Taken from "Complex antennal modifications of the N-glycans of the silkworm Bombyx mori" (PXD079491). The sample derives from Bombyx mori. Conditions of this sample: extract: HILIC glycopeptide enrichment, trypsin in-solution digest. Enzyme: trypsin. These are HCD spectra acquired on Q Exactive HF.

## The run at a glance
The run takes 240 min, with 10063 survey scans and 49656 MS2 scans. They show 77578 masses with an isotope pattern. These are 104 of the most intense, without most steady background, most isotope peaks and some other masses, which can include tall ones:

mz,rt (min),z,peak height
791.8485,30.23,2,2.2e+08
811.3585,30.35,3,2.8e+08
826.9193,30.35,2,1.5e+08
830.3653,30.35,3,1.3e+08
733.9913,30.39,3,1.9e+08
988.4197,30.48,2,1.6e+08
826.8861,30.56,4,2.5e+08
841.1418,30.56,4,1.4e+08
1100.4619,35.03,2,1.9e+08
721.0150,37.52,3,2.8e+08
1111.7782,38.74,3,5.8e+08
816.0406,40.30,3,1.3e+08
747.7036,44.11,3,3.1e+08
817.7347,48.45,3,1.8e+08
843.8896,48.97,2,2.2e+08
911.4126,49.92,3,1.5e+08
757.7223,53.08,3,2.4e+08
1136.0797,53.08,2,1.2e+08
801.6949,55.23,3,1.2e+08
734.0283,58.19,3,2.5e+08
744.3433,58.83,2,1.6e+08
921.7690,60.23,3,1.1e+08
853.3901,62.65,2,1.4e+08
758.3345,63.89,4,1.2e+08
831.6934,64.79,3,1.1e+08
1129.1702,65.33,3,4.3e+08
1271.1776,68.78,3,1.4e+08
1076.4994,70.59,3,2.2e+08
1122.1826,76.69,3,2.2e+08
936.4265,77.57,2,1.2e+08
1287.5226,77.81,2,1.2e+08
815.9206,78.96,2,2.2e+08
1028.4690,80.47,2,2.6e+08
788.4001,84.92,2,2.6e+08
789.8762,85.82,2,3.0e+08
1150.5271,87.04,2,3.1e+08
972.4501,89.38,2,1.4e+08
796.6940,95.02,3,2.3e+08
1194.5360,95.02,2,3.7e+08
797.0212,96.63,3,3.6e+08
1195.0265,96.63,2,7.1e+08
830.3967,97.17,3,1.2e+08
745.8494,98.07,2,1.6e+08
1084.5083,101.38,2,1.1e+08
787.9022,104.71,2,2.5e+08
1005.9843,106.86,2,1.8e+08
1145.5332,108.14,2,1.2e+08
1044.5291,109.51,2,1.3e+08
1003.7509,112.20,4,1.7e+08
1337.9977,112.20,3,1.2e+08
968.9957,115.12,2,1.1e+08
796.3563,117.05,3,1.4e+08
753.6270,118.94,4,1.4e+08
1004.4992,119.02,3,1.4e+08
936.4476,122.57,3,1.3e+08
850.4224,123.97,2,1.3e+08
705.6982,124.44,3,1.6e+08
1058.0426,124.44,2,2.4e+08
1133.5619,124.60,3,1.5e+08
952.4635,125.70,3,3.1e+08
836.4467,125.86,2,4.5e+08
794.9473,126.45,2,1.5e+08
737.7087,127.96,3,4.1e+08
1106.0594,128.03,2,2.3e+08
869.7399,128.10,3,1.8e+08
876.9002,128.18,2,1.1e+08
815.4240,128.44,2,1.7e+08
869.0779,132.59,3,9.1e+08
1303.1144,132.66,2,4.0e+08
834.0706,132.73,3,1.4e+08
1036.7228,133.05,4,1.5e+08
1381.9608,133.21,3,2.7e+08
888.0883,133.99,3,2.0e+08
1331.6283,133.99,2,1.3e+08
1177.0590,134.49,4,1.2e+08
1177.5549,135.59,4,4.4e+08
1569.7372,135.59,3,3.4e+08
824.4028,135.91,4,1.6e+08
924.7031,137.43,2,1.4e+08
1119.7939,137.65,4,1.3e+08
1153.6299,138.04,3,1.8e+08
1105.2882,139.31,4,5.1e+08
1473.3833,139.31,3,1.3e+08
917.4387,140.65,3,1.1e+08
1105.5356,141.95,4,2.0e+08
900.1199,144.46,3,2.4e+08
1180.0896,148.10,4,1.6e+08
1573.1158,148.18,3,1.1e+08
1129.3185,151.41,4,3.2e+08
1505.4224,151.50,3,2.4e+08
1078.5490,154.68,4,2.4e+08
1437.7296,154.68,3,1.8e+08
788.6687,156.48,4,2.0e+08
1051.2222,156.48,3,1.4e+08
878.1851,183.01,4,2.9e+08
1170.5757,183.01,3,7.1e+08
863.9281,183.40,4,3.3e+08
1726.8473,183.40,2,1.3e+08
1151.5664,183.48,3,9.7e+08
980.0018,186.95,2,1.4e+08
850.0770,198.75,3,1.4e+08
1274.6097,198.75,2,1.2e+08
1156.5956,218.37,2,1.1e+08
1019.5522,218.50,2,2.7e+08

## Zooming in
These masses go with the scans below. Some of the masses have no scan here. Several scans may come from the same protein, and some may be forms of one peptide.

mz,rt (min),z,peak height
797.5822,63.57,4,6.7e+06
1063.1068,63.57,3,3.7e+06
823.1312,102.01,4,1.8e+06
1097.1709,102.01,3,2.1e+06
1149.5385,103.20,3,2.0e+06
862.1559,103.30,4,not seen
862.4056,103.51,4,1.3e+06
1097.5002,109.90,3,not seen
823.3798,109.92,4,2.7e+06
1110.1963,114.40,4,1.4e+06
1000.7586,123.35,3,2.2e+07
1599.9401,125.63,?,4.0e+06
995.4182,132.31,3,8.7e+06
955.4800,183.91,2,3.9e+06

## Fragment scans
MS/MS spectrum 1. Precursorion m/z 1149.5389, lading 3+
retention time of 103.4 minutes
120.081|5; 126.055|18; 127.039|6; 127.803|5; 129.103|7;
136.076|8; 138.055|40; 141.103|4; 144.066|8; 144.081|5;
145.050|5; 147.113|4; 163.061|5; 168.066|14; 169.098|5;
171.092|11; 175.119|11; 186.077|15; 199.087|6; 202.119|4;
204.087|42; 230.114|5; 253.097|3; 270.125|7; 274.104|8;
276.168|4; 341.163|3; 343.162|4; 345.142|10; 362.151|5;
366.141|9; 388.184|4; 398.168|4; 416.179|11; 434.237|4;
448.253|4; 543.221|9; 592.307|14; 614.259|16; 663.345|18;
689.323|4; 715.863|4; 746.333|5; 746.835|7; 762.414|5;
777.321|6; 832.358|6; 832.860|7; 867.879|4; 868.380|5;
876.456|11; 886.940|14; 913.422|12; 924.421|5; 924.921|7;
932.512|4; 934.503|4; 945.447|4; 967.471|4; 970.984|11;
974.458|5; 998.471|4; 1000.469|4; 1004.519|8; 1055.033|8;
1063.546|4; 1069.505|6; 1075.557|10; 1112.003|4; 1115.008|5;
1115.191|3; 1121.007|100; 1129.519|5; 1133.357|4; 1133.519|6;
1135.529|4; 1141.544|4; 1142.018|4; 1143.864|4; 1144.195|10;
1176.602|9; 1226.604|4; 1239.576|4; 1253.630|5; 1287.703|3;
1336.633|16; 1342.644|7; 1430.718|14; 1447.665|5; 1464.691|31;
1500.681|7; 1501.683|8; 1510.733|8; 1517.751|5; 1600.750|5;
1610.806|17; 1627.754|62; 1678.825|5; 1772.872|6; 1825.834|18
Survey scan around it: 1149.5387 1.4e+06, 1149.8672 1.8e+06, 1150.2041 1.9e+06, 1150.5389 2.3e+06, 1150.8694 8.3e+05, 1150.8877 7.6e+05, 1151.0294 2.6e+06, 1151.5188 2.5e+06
Ion assignments:
175.119	y1
276.168	y2
434.237	y4
934.503	y9
1063.546	y10
1226.604	y11
1500.681	y13
998.471	b8
1239.576	b11
746.333	b13^2+
832.358	b15^2+
867.879	b16^2+
924.421	b17^2+
1143.864	parent-NH3^3+
136.076	immonium Y
746.835	b13^2+ M+1
832.860	b15^2+ M+1
868.380	b16^2+ M+1
924.921	b17^2+ M+1
1144.195	parent-NH3^3+ M+1
1501.683	y13 M+1
Likeliest peptide: RHLAVC[+57.0215]TC[+57.0215]PSGHN[+0.9840]GDALVNC[+57.0215]YESQSVVASTR (fair)

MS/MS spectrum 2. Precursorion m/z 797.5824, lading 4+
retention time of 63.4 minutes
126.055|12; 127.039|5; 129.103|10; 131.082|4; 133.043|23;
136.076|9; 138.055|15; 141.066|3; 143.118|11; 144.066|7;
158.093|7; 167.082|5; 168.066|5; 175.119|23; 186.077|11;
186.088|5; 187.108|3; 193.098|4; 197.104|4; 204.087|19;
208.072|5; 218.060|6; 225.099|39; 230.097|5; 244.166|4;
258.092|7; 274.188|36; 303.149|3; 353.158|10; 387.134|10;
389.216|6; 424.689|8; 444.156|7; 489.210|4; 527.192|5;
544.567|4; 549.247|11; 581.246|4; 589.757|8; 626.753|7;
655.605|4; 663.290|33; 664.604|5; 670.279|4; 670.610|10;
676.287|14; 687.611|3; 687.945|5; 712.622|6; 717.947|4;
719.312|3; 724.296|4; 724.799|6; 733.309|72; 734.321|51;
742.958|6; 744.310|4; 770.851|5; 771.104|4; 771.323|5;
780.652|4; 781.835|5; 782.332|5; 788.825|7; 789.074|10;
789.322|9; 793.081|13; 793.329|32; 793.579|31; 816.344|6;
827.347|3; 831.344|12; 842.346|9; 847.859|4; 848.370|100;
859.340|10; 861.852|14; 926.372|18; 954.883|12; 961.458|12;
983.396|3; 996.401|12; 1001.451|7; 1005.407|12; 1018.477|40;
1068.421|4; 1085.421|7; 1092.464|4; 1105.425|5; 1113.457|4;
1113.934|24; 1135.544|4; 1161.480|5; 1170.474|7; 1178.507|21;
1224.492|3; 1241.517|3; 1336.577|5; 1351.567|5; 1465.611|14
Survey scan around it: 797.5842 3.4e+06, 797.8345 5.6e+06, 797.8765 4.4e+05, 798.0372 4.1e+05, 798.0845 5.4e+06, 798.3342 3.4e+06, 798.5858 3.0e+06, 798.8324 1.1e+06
Ion assignments:
175.119	y1
274.188	y2
389.216	y3
549.247	y4
663.290	y5
734.321	y6
848.370	y7
424.689	y7^2+
961.458	y8
1018.477	y9
1178.507	y10
589.757	y10^2+
1336.577	y12
225.099	b2
353.158	b3
827.347	b7
1092.464	b9
626.753	b10^2+
1351.567	b11
676.287	b11^2+
1465.611	b12
733.309	b12^2+
489.210	b12^3+
781.835	b13^2+
861.852	b14^2+
926.372	b15^2+
954.883	b16^2+
1005.407	b17^2+
670.610	b17^3+
1085.421	b18^2+
1113.934	b19^2+
742.958	b19^3+
1170.474	b20^2+
780.652	b20^3+
842.346	b22^3+
158.093	y1-NH3
831.344	y7-NH3
1001.451	y9-NH3
1161.480	y10-NH3
581.246	y10-NH3^2+
724.296	b12-H2O^2+
724.799	b12-NH3^2+
996.401	b17-H2O^2+
1105.425	b19-NH3^2+
197.104	a2
793.081	parent-H2O^4+
793.329	parent-NH3^4+
186.088	internal NA
218.060	internal C[+57.0215]G
230.097	internal PC[+57.0215]-CO
258.092	internal PC[+57.0215]
387.134	internal PC[+57.0215]E
444.156	internal PC[+57.0215]EG
133.043	immonium C(cam)
782.332	b13^2+ M+1
793.579	parent-NH3^4+ M+1
Likeliest peptide: SHQTC[+57.0215]VNQHC[+57.0215]VNPC[+57.0215]EGTC[+57.0215]GINANC[+57.0215]DVR (firm)

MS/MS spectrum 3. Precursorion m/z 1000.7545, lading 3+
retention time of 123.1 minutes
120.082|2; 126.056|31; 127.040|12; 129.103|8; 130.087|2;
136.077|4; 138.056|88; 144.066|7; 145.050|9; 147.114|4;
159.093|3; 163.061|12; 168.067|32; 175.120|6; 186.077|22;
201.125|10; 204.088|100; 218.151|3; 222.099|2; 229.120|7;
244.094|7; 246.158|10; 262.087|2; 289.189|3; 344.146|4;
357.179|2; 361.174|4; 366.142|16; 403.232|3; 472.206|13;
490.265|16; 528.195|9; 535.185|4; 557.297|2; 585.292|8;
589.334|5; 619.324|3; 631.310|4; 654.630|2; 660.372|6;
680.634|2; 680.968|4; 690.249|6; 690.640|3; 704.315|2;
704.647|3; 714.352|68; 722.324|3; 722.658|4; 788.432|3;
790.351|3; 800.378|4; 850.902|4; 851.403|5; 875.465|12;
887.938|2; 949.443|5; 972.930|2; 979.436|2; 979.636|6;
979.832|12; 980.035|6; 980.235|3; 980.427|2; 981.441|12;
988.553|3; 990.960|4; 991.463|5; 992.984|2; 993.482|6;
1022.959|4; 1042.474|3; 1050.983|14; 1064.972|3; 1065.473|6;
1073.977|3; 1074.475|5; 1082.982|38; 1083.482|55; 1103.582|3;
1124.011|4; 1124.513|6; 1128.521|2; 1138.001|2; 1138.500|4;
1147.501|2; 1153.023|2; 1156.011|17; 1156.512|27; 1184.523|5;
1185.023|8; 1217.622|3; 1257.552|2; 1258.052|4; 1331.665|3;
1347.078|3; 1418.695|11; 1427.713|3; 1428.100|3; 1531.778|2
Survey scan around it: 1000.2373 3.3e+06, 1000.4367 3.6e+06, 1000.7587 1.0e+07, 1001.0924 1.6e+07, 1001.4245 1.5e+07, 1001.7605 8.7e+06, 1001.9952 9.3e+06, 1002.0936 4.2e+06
Ion assignments:
175.120	y1
246.158	y2
619.324	y5
714.352	y11^2+
800.378	y13^2+
850.902	y14^2+
262.087	b2
535.185	b5
138.056	ox HexNAc fragment
144.066	ox HexNAc fragment
168.067	ox HexNAc-2H2O
186.077	ox HexNAc-H2O
204.088	ox HexNAc
366.142	ox HexHexNAc
528.195	ox Hex2HexNAc
654.630	Y0^3+
722.324	Y1^3+
981.441	Y0^2+
1082.982	Y1^2+
1156.011	Y1+Fuc^2+
1184.523	Y2^2+
1257.552	Y2+Fuc^2+
120.082	immonium F
722.658	Y1^3+ M+1
851.403	y14^2+ M+1
1083.482	Y1^2+ M+1
1156.512	Y1+Fuc^2+ M+1
1185.023	Y2^2+ M+1
1258.052	Y2+Fuc^2+ M+1
Likeliest peptide: N[+1038.3751]M[+15.9949]TGDPFTFC[+57.0215]RPFEAR (good)

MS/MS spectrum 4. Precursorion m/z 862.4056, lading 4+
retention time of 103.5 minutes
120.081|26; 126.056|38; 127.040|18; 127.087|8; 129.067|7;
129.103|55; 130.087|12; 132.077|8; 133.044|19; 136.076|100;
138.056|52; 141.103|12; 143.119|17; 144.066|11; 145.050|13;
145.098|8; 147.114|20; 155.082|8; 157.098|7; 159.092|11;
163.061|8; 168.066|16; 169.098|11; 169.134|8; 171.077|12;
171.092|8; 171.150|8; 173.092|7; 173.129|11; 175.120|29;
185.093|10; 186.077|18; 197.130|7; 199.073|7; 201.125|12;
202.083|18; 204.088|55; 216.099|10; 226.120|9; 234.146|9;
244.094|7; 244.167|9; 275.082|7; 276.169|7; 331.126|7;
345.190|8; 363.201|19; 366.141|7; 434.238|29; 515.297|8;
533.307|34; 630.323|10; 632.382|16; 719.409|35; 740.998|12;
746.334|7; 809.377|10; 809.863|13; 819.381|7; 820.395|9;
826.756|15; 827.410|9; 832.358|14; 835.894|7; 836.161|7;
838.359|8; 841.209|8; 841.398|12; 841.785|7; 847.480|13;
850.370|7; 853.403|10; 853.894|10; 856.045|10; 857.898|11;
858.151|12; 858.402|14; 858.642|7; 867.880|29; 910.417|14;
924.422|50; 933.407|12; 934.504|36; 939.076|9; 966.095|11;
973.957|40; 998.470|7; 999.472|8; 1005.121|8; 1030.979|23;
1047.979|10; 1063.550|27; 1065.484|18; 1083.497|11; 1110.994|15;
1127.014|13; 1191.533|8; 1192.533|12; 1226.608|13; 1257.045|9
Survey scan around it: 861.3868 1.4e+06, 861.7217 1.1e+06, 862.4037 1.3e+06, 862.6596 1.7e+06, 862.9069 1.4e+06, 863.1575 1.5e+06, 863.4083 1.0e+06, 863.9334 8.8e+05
Ion assignments:
175.120	y1
276.169	y2
363.201	y3
434.238	y4
533.307	y5
632.382	y6
719.409	y7
934.504	y9
1063.550	y10
1226.608	y11
998.470	b8
746.334	b13^2+
832.358	b15^2+
867.880	b16^2+
924.422	b17^2+
973.957	b18^2+
1030.979	b19^2+
1110.994	b20^2+
740.998	b20^3+
1192.533	b21^2+
1257.045	b22^2+
939.076	b25^3+
1005.121	b27^3+
345.190	y3-H2O
515.297	y5-H2O
857.898	parent-H2O^4+
858.151	parent-NH3^4+
157.098	internal PS-CO
185.093	internal PS
216.099	internal SQ
244.094	internal GDA
275.082	internal NC[+57.0215]
133.044	immonium C(cam)
136.076	immonium Y
858.402	parent-NH3^4+ M+1
999.472	b8 M+1
Likeliest peptide: RHLAVC[+57.0215]TC[+57.0215]PSGHN[+0.9840]GDALVNC[+57.0215]YESQSVVASTR (good)

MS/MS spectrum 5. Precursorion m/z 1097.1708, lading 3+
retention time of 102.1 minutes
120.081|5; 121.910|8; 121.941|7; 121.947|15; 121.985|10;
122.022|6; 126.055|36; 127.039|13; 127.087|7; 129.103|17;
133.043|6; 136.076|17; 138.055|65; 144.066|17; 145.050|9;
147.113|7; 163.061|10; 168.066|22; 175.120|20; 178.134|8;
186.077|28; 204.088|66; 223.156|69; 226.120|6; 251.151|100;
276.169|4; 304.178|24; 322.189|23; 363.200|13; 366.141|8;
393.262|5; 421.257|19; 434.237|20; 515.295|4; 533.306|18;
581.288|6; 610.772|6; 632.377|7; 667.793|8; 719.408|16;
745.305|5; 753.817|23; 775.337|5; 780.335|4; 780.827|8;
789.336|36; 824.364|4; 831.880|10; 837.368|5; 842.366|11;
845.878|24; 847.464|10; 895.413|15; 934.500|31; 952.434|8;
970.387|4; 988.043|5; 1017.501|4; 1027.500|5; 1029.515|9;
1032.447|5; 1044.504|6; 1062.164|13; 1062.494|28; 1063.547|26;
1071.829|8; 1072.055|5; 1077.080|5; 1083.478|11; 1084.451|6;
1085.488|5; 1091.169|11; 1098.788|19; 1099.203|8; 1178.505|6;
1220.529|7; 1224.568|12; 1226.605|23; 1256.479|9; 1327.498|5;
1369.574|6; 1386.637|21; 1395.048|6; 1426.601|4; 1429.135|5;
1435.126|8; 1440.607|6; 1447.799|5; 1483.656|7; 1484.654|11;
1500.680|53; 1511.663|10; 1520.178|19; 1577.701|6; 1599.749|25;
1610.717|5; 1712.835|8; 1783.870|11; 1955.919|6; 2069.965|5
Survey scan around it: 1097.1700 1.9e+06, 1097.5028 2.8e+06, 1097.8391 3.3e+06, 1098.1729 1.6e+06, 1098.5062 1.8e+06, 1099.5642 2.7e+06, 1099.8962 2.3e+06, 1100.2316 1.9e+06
Relative to scan 4, this peptide measures about 157.10 Da lighter. Shared peaks include scan 4's y3, y4, y5, y6, y7, y9, y10 and y11. Moved by the same mass, divided by the ion's charge: scan 4's b13^2+ to 667.793 (b12^2+ here), b15^2+ to 753.817 (b14^2+ here), b16^2+ to 789.336 (b15^2+ here), b17^2+ to 845.878 (b16^2+ here), b18^2+ to 895.413 (b17^2+ here).
Ion assignments:
175.120	y1
276.169	y2
363.200	y3
434.237	y4
533.306	y5
632.377	y6
719.408	y7
847.464	y8
934.500	y9
1063.547	y10
1226.605	y11
1386.637	y12
1500.680	y13
1599.749	y14
1712.835	y15
1783.870	y16
1955.919	y18
2069.965	y19
1224.568	y23^2+
1435.126	y26^2+
1484.654	y27^2+
1520.178	y28^2+
251.151	b2
322.189	b3
421.257	b4
581.288	b5
842.366	b7
1083.478	b10
1220.529	b11
610.772	b11^2+
667.793	b12^2+
753.817	b14^2+
789.336	b15^2+
845.878	b16^2+
895.413	b17^2+
952.434	b18^2+
1032.447	b19^2+
1178.505	b21^2+
515.295	y5-H2O
1483.656	y13-NH3
1426.601	y26-NH3^2+
1511.663	y28-NH3^2+
304.178	b3-H2O
824.364	b7-H2O
745.305	b14-NH3^2+
780.335	b15-H2O^2+
780.827	b15-NH3^2+
837.368	b16-NH3^2+
223.156	a2
393.262	a4
1091.169	parent-H2O^3+
133.043	immonium C(cam)
136.076	immonium Y
Likeliest peptide: HLAVC[+57.0215]TC[+57.0215]PSGHNGDALVNC[+57.0215]YESQSVVASTR (firm)

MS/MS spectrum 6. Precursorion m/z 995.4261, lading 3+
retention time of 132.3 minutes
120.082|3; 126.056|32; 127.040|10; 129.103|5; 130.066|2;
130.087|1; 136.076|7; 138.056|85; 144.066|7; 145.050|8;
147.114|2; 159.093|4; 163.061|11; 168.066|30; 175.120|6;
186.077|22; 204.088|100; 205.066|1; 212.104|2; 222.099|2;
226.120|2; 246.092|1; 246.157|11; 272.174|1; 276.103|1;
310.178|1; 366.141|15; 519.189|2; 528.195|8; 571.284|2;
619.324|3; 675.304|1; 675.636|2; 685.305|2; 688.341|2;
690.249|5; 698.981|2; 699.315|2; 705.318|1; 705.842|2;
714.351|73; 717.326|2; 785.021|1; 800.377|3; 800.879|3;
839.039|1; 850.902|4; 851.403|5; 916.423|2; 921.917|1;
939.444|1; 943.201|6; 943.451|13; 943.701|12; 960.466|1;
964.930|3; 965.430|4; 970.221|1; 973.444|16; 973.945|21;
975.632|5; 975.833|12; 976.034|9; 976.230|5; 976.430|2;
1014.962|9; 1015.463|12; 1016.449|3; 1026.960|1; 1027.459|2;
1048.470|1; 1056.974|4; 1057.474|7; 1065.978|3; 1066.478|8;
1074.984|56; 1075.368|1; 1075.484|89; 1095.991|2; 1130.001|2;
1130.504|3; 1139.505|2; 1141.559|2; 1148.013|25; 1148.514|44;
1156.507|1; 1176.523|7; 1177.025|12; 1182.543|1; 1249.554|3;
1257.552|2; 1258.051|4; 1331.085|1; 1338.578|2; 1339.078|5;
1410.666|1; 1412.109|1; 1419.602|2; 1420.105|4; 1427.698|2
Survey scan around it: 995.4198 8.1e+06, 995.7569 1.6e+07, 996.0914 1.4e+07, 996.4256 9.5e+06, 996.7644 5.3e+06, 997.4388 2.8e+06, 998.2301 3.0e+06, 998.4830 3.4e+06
Ion assignments:
175.120	y1
246.157	y2
619.324	y5
1427.698	y11
714.351	y11^2+
800.377	y13^2+
850.902	y14^2+
916.423	y15^2+
246.092	b2
519.189	b5
1410.666	y11-NH3
705.842	y11-NH3^2+
138.056	ox HexNAc fragment
144.066	ox HexNAc fragment
168.066	ox HexNAc-2H2O
186.077	ox HexNAc-H2O
204.088	ox HexNAc
366.141	ox HexHexNAc
528.195	ox Hex2HexNAc
973.444	Y0^2+
1074.984	Y1^2+
1148.013	Y1+Fuc^2+
1176.523	Y2^2+
1249.554	Y2+Fuc^2+
1257.552	Y3^2+
1338.578	Y4^2+
1419.602	Y5^2+
120.082	immonium F
800.879	y13^2+ M+1
851.403	y14^2+ M+1
973.945	Y0^2+ M+1
1075.484	Y1^2+ M+1
1148.514	Y1+Fuc^2+ M+1
1177.025	Y2^2+ M+1
1258.051	Y3^2+ M+1
1339.078	Y4^2+ M+1
1420.105	Y5^2+ M+1
Likeliest peptide: N[+1038.3751]MTGDPFTFC[+57.0215]RPFEAR (good)

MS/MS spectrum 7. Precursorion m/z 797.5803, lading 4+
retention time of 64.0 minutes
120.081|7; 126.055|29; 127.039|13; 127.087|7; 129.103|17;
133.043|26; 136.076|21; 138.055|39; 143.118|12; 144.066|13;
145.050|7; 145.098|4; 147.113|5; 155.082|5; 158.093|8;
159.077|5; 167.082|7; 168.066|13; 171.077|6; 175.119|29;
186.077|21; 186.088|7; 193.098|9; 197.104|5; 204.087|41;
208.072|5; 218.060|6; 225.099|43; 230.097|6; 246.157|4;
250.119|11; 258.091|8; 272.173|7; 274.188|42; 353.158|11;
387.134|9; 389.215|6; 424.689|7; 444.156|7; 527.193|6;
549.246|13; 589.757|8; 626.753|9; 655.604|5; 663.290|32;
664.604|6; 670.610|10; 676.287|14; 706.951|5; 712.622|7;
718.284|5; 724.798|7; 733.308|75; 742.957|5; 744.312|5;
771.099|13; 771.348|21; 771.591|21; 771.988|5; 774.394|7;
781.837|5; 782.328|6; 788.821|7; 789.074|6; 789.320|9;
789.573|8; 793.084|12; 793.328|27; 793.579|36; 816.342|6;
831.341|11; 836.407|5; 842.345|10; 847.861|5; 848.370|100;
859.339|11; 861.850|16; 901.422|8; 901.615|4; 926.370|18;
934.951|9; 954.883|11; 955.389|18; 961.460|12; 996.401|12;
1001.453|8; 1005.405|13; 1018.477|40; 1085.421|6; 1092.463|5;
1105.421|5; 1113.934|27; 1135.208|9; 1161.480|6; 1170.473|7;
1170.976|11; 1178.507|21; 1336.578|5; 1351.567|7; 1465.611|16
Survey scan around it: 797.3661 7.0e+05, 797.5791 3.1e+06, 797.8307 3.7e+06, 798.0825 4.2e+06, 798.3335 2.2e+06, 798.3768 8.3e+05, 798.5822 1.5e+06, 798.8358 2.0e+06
The same precursor as scan 2. The peaks in common include that scan's y5, y7, y7^2+, y8, y9, y10, y10^2+ and y12.
Ion assignments:
175.119	y1
274.188	y2
389.215	y3
549.246	y4
663.290	y5
848.370	y7
424.689	y7^2+
961.460	y8
1018.477	y9
1178.507	y10
589.757	y10^2+
1336.578	y12
225.099	b2
353.158	b3
1092.463	b9
626.753	b10^2+
1351.567	b11
676.287	b11^2+
1465.611	b12
733.308	b12^2+
781.837	b13^2+
861.850	b14^2+
926.370	b15^2+
954.883	b16^2+
1005.405	b17^2+
670.610	b17^3+
1085.421	b18^2+
1113.934	b19^2+
742.957	b19^3+
1170.473	b20^2+
842.345	b22^3+
158.093	y1-NH3
831.341	y7-NH3
1001.453	y9-NH3
1161.480	y10-NH3
724.798	b12-NH3^2+
996.401	b17-H2O^2+
1105.421	b19-NH3^2+
197.104	a2
793.084	parent-H2O^4+
793.328	parent-NH3^4+
159.077	internal GT
186.088	internal NA
218.060	internal C[+57.0215]G
230.097	internal PC[+57.0215]-CO
258.091	internal PC[+57.0215]
387.134	internal PC[+57.0215]E
444.156	internal PC[+57.0215]EG
133.043	immonium C(cam)
793.579	parent-NH3^4+ M+1
955.389	b16^2+ M+1
1170.976	b20^2+ M+1
Likeliest peptide: SHQTC[+57.0215]VNQHC[+57.0215]VNPC[+57.0215]EGTC[+57.0215]GINANC[+57.0215]DVR (firm)

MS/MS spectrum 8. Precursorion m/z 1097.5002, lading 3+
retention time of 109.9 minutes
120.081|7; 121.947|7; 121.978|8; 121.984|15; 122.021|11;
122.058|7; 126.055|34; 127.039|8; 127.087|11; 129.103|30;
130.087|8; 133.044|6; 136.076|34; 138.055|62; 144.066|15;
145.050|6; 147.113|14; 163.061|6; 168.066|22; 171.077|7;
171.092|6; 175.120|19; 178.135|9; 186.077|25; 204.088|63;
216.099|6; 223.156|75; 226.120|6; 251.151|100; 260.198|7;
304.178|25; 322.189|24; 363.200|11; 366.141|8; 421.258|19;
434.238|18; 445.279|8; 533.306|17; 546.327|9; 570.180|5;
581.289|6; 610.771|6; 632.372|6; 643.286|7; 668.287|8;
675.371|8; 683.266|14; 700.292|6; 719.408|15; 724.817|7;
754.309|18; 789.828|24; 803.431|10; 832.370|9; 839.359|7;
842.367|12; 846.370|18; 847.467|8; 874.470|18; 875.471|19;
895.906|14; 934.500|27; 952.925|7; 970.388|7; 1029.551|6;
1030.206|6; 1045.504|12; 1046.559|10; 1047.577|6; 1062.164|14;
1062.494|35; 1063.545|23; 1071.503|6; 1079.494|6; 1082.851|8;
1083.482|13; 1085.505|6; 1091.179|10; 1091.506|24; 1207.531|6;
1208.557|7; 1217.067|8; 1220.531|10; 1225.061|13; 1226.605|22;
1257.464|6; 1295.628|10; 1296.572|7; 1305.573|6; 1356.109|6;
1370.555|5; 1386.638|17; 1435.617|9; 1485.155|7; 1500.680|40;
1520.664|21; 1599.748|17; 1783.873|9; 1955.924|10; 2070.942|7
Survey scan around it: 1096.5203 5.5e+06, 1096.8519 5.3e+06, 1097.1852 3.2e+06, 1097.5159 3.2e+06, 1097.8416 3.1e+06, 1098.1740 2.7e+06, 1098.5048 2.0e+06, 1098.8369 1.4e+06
Against scan 5, this peptide measures about 0.99 Da heavier. Shared peaks include that scan's y9, y10, y11, y12, y13, y14, y16 and y18. Shifted by that mass, divided by the ion's charge: that scan's b12^2+ to 668.287, b14^2+ to 754.309, b15^2+ to 789.828, b16^2+ to 846.370, b17^2+ to 895.906.
Ion assignments:
175.120	y1
363.200	y3
434.238	y4
533.306	y5
632.372	y6
719.408	y7
847.467	y8
934.500	y9
1063.545	y10
1226.605	y11
1386.638	y12
1500.680	y13
1599.748	y14
1783.873	y16
1955.924	y18
2070.942	y19
1225.061	y23^2+
1435.617	y26^2+
1485.155	y27^2+
1520.664	y28^2+
251.151	b2
322.189	b3
421.258	b4
581.289	b5
842.367	b7
1083.482	b10
1220.531	b11
610.771	b11^2+
668.287	b12^2+
754.309	b14^2+
789.828	b15^2+
846.370	b16^2+
895.906	b17^2+
952.925	b18^2+
1296.572	y24-NH3^2+
304.178	b3-H2O
223.156	a2
216.099	internal SQ
133.044	immonium C(cam)
136.076	immonium Y
Likeliest peptide: HLAVC[+57.0215]TC[+57.0215]PSGHN[+0.9840]GDALVNC[+57.0215]YESQSVVASTR (firm)

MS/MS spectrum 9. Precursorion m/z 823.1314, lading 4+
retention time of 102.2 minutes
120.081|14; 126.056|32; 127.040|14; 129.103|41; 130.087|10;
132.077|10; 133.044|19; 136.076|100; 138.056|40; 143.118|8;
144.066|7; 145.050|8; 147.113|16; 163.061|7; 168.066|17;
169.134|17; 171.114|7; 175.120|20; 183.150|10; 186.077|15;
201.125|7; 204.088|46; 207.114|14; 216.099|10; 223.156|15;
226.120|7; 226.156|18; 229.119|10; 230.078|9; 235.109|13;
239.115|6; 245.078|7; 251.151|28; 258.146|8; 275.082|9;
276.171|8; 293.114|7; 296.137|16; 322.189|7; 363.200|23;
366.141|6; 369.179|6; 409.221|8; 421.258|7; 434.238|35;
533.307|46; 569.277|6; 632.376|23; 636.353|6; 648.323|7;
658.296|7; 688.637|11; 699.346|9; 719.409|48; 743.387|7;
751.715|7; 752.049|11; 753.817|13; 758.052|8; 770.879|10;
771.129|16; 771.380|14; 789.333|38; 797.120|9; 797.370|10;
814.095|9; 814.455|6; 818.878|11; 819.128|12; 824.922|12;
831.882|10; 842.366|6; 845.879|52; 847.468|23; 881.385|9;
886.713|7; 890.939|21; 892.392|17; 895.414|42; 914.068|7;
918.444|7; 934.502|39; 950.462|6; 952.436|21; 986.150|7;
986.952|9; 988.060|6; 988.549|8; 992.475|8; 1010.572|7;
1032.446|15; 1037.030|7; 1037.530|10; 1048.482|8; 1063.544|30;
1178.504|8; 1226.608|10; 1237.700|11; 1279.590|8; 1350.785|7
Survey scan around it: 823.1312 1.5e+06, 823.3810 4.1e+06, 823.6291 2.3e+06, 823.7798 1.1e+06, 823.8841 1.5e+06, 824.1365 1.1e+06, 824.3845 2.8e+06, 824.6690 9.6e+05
The same neutral mass as scan 5, in a different charge state and at about the same time. Recurring here: scan 5's y4, y5, y6, y7, y8, y9, y10 and y11.
Ion assignments:
175.120	y1
276.171	y2
363.200	y3
434.238	y4
533.307	y5
632.376	y6
719.409	y7
847.468	y8
934.502	y9
1063.544	y10
1226.608	y11
251.151	b2
322.189	b3
421.258	b4
842.366	b7
753.817	b14^2+
789.333	b15^2+
845.879	b16^2+
895.414	b17^2+
952.436	b18^2+
1032.446	b19^2+
688.637	b19^3+
1178.504	b21^2+
886.713	b24^3+
223.156	a2
818.878	parent-NH3^4+
143.118	internal AV-CO
171.114	internal AV
216.099	internal SQ
258.146	internal VAS
275.082	internal NC[+57.0215]
293.114	internal YE
133.044	immonium C(cam)
136.076	immonium Y
819.128	parent-NH3^4+ M+1
Likeliest peptide: HLAVC[+57.0215]TC[+57.0215]PSGHNGDALVNC[+57.0215]YESQSVVASTR (firm)

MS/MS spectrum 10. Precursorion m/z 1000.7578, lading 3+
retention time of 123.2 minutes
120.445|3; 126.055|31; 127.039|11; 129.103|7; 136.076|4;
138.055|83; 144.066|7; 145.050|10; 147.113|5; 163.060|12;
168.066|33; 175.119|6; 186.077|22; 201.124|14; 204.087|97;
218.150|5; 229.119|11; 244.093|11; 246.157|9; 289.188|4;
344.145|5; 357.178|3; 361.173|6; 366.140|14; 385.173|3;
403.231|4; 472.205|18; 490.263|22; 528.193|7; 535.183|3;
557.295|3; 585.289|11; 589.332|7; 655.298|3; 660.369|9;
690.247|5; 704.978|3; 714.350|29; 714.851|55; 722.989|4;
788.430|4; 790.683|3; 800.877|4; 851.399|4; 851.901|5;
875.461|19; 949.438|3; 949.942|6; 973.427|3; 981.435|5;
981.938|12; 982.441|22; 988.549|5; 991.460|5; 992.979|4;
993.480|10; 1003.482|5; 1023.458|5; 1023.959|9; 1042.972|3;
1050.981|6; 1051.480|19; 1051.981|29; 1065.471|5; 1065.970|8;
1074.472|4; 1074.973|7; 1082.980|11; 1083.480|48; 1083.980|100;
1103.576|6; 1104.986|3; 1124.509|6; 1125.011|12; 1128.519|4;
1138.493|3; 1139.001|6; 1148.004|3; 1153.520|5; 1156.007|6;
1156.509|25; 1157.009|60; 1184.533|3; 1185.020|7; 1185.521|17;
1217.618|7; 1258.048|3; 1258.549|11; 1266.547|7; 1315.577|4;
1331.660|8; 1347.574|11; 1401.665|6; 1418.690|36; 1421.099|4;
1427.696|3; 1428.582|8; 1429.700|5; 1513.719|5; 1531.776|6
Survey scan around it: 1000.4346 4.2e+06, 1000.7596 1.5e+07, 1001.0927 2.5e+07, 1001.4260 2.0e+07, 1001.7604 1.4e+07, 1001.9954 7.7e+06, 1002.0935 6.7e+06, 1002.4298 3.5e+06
Ion assignments:
175.119	y1
246.157	y2
1427.696	y11
714.350	y11^2+
535.183	b5
138.055	ox HexNAc fragment
144.066	ox HexNAc fragment
168.066	ox HexNAc-2H2O
186.077	ox HexNAc-H2O
204.087	ox HexNAc
366.140	ox HexHexNAc
528.193	ox Hex2HexNAc
981.435	Y0^2+
1082.980	Y1^2+
1156.007	Y1+Fuc^2+
981.938	Y0^2+ M+1
982.441	Y0^2+ M+2
Likeliest peptide: N[+1038.3751]M[+15.9949]TGDPFTFC[+57.0215]RPFEAR (good)

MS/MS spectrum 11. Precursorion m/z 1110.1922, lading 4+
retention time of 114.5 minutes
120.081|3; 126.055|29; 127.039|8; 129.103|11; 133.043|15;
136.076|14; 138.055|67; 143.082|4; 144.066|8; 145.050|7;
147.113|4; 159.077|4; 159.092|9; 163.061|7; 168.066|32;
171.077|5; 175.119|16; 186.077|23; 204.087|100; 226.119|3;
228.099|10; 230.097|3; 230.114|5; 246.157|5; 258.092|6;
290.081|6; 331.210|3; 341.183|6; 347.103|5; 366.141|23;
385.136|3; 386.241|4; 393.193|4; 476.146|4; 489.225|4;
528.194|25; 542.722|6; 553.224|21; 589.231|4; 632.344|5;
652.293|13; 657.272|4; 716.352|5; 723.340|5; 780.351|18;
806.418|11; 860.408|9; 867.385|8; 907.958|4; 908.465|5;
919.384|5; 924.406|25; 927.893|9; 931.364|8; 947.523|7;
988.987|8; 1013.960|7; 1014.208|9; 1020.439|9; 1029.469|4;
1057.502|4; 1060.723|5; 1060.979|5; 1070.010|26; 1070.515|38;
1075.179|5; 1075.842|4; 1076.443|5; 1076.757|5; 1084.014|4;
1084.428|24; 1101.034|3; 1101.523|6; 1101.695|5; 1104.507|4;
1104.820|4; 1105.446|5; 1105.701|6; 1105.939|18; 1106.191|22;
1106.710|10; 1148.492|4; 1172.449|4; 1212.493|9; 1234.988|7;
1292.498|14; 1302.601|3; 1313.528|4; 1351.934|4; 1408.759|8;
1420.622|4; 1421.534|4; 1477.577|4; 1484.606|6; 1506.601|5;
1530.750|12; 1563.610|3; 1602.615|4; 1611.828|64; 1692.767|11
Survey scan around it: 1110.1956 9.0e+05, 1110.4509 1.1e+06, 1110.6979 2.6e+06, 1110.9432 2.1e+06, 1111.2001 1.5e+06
Ion assignments:
175.119	y1
246.157	y2
393.193	y3
553.224	y4
652.293	y5
780.351	y7
867.385	y8
924.406	y9
1084.428	y10
542.722	y10^2+
1212.493	y11
657.272	y12^2+
1484.606	y14
927.893	y17^2+
347.103	b3
476.146	b4
589.231	b5
1602.615	b14
931.364	b16^2+
1105.446	b19^2+
1234.988	b21^2+
1292.498	b22^2+
1477.577	b25^2+
489.225	y4-CH4SO
716.352	y7-CH4SO
860.408	y9-CH4SO
1020.439	y10-CH4SO
1148.492	y11-CH4SO
919.384	y17-NH3^2+
159.077	a2
1105.701	parent-H2O^4+
1105.939	parent-NH3^4+
133.043	immonium C(cam)
136.076	immonium Y
1106.191	parent-NH3^4+ M+1
Likeliest peptide: GEC[+57.0215]ELDSQC[+57.0215]SDHLAC[+57.0215]VGYQC[+57.0215]VDPC[+57.0215]LGNTQC[+57.0215]GSGAVC[+57.0215]M[+15.9949]AR (firm)

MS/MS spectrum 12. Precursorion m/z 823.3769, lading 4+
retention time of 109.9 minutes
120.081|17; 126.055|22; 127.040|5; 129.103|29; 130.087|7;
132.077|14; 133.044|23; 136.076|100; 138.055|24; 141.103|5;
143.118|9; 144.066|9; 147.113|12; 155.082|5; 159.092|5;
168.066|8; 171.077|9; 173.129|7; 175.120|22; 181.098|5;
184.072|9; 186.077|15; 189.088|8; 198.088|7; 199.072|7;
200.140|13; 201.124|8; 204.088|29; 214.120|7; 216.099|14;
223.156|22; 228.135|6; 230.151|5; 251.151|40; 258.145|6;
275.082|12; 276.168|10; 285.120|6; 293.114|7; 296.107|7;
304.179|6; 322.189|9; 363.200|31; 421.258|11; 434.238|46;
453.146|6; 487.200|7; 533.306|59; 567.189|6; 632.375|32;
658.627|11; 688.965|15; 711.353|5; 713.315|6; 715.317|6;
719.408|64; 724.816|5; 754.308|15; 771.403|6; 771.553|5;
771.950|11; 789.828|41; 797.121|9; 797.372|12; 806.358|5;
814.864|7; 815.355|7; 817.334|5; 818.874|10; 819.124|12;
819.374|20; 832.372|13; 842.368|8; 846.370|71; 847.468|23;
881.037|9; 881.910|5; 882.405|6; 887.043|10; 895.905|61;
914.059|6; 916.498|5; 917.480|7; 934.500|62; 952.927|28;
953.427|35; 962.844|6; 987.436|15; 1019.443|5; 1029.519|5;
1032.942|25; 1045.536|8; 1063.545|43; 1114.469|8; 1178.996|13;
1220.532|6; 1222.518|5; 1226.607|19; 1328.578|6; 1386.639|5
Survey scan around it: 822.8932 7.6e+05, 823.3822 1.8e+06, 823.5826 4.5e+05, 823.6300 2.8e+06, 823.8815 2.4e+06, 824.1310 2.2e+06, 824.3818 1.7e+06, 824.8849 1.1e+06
Same neutral mass as scan 8, at another charge and at about the same time. Shared peaks include that scan's y5, y6, y7, y8, y9, y10, y11 and y12.
Ion assignments:
175.120	y1
276.168	y2
363.200	y3
434.238	y4
533.306	y5
632.375	y6
719.408	y7
847.468	y8
934.500	y9
1063.545	y10
1226.607	y11
1386.639	y12
251.151	b2
322.189	b3
421.258	b4
842.368	b7
1220.532	b11
754.308	b14^2+
789.828	b15^2+
846.370	b16^2+
895.905	b17^2+
952.927	b18^2+
1032.942	b19^2+
688.965	b19^3+
1114.469	b20^2+
1178.996	b21^2+
1222.518	b22^2+
887.043	b24^3+
917.480	y9-NH3
1045.536	y10-H2O
304.179	b3-H2O
223.156	a2
818.874	parent-H2O^4+
819.124	parent-NH3^4+
171.077	internal ST-H2O
189.088	internal ST
198.088	internal SQ-H2O
214.120	internal VN
216.099	internal SQ
258.145	internal VAS
275.082	internal NC[+57.0215]
293.114	internal YE
453.146	internal C[+57.0215]YE
567.189	internal NC[+57.0215]YE
133.044	immonium C(cam)
136.076	immonium Y
819.374	parent-NH3^4+ M+1
953.427	b18^2+ M+1
Likeliest peptide: HLAVC[+57.0215]TC[+57.0215]PSGHN[+0.9840]GDALVNC[+57.0215]YESQSVVASTR (good)

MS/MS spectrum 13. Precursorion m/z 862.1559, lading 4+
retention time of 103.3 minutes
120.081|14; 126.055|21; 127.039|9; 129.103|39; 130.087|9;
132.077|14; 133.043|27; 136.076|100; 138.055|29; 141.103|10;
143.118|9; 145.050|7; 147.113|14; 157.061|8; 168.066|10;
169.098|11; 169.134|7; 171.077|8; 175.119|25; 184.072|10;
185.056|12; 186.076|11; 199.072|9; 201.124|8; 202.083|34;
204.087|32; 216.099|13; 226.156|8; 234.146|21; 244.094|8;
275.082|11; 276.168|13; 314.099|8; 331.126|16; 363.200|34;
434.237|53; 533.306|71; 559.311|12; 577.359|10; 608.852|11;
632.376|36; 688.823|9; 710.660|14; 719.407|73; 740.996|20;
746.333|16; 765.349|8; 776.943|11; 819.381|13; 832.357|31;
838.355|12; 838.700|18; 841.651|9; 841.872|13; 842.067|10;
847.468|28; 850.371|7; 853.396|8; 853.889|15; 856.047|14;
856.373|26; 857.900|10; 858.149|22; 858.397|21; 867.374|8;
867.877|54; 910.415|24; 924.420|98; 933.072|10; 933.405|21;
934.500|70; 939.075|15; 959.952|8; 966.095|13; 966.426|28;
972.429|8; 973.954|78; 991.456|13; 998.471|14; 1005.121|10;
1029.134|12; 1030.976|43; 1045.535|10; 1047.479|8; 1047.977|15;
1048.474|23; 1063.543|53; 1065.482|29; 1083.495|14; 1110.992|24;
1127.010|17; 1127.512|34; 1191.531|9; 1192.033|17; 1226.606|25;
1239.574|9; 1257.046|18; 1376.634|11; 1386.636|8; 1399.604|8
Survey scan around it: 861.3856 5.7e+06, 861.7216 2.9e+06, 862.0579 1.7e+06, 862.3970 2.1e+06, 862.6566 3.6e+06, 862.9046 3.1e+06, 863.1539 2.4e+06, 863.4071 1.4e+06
Against scan 4, the neutral mass is about 1.00 Da lighter. The peaks in common include scan 4's y3, y4, y5, y6, y7, y9, y10 and y11. Moved by the same mass, divided by the ion's charge: that scan's b21^2+ to 1192.033.
Ion assignments:
175.119	y1
276.168	y2
363.200	y3
434.237	y4
533.306	y5
632.376	y6
719.407	y7
847.468	y8
934.500	y9
1063.543	y10
1226.606	y11
1386.636	y12
577.359	b5
998.471	b8
1239.574	b11
1376.634	b12
688.823	b12^2+
1192.033	b21^2+
1045.535	y10-H2O
765.349	b14-H2O^2+
857.900	parent-NH3^4+
244.094	internal GDA
133.043	immonium C(cam)
136.076	immonium Y
858.149	parent-NH3^4+ M+1
858.397	parent-NH3^4+ M+2
Likeliest peptide: RHLAVC[+57.0215]TC[+57.0215]PSGHNGDALVNC[+57.0215]YESQSVVASTR (firm)

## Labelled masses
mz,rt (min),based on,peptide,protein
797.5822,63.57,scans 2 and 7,SHQTC[+57.0215]VNQHC[+57.0215]VNPC[+57.0215]EGTC[+57.0215]GINANC[+57.0215]DVR,Bm8 interacting protein 2d-4 (D5MTP5)
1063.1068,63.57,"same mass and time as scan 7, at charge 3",SHQTC[+57.0215]VNQHC[+57.0215]VNPC[+57.0215]EGTC[+57.0215]GINANC[+57.0215]DVR,Bm8 interacting protein 2d-4 (D5MTP5)
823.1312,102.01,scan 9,HLAVC[+57.0215]TC[+57.0215]PSGHNGDALVNC[+57.0215]YESQSVVASTR,Bm8 interacting protein 2d-4 (D5MTP5)
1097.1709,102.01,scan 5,HLAVC[+57.0215]TC[+57.0215]PSGHNGDALVNC[+57.0215]YESQSVVASTR,Bm8 interacting protein 2d-4 (D5MTP5)
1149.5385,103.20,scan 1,RHLAVC[+57.0215]TC[+57.0215]PSGHN[+0.9840]GDALVNC[+57.0215]YESQSVVASTR (uncertain),"Bm8 interacting protein 2d-4 (D5MTP5), if the peptide is right"
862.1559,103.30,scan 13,RHLAVC[+57.0215]TC[+57.0215]PSGHNGDALVNC[+57.0215]YESQSVVASTR,Bm8 interacting protein 2d-4 (D5MTP5)
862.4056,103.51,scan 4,RHLAVC[+57.0215]TC[+57.0215]PSGHN[+0.9840]GDALVNC[+57.0215]YESQSVVASTR,Bm8 interacting protein 2d-4 (D5MTP5)
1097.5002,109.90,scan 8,HLAVC[+57.0215]TC[+57.0215]PSGHN[+0.9840]GDALVNC[+57.0215]YESQSVVASTR,Bm8 interacting protein 2d-4 (D5MTP5)
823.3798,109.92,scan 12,HLAVC[+57.0215]TC[+57.0215]PSGHN[+0.9840]GDALVNC[+57.0215]YESQSVVASTR,Bm8 interacting protein 2d-4 (D5MTP5)
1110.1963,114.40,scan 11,GEC[+57.0215]ELDSQC[+57.0215]SDHLAC[+57.0215]VGYQC[+57.0215]VDPC[+57.0215]LGNTQC[+57.0215]GSGAVC[+57.0215]M[+15.9949]AR,Bm8 interacting protein 2d-4 (D5MTP5)
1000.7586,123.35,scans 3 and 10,N[+1038.3751]M[+15.9949]TGDPFTFC[+57.0215]RPFEAR,Bm8 interacting protein 2d-4 (D5MTP5)
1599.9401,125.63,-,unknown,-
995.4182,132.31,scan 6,N[+1038.3751]MTGDPFTFC[+57.0215]RPFEAR,Bm8 interacting protein 2d-4 (D5MTP5)
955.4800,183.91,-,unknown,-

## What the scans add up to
- Scans 2, 3, 4, 5, 6, 7, 8, 9, 10, 11, 12 and 13: 5 peptides of Bm8 interacting protein 2d-4 (100500751, D5MTP5). These scans cover residues 97-123, 294-309 and 354-423 of its 452 residues. Scan 1 may belong here too.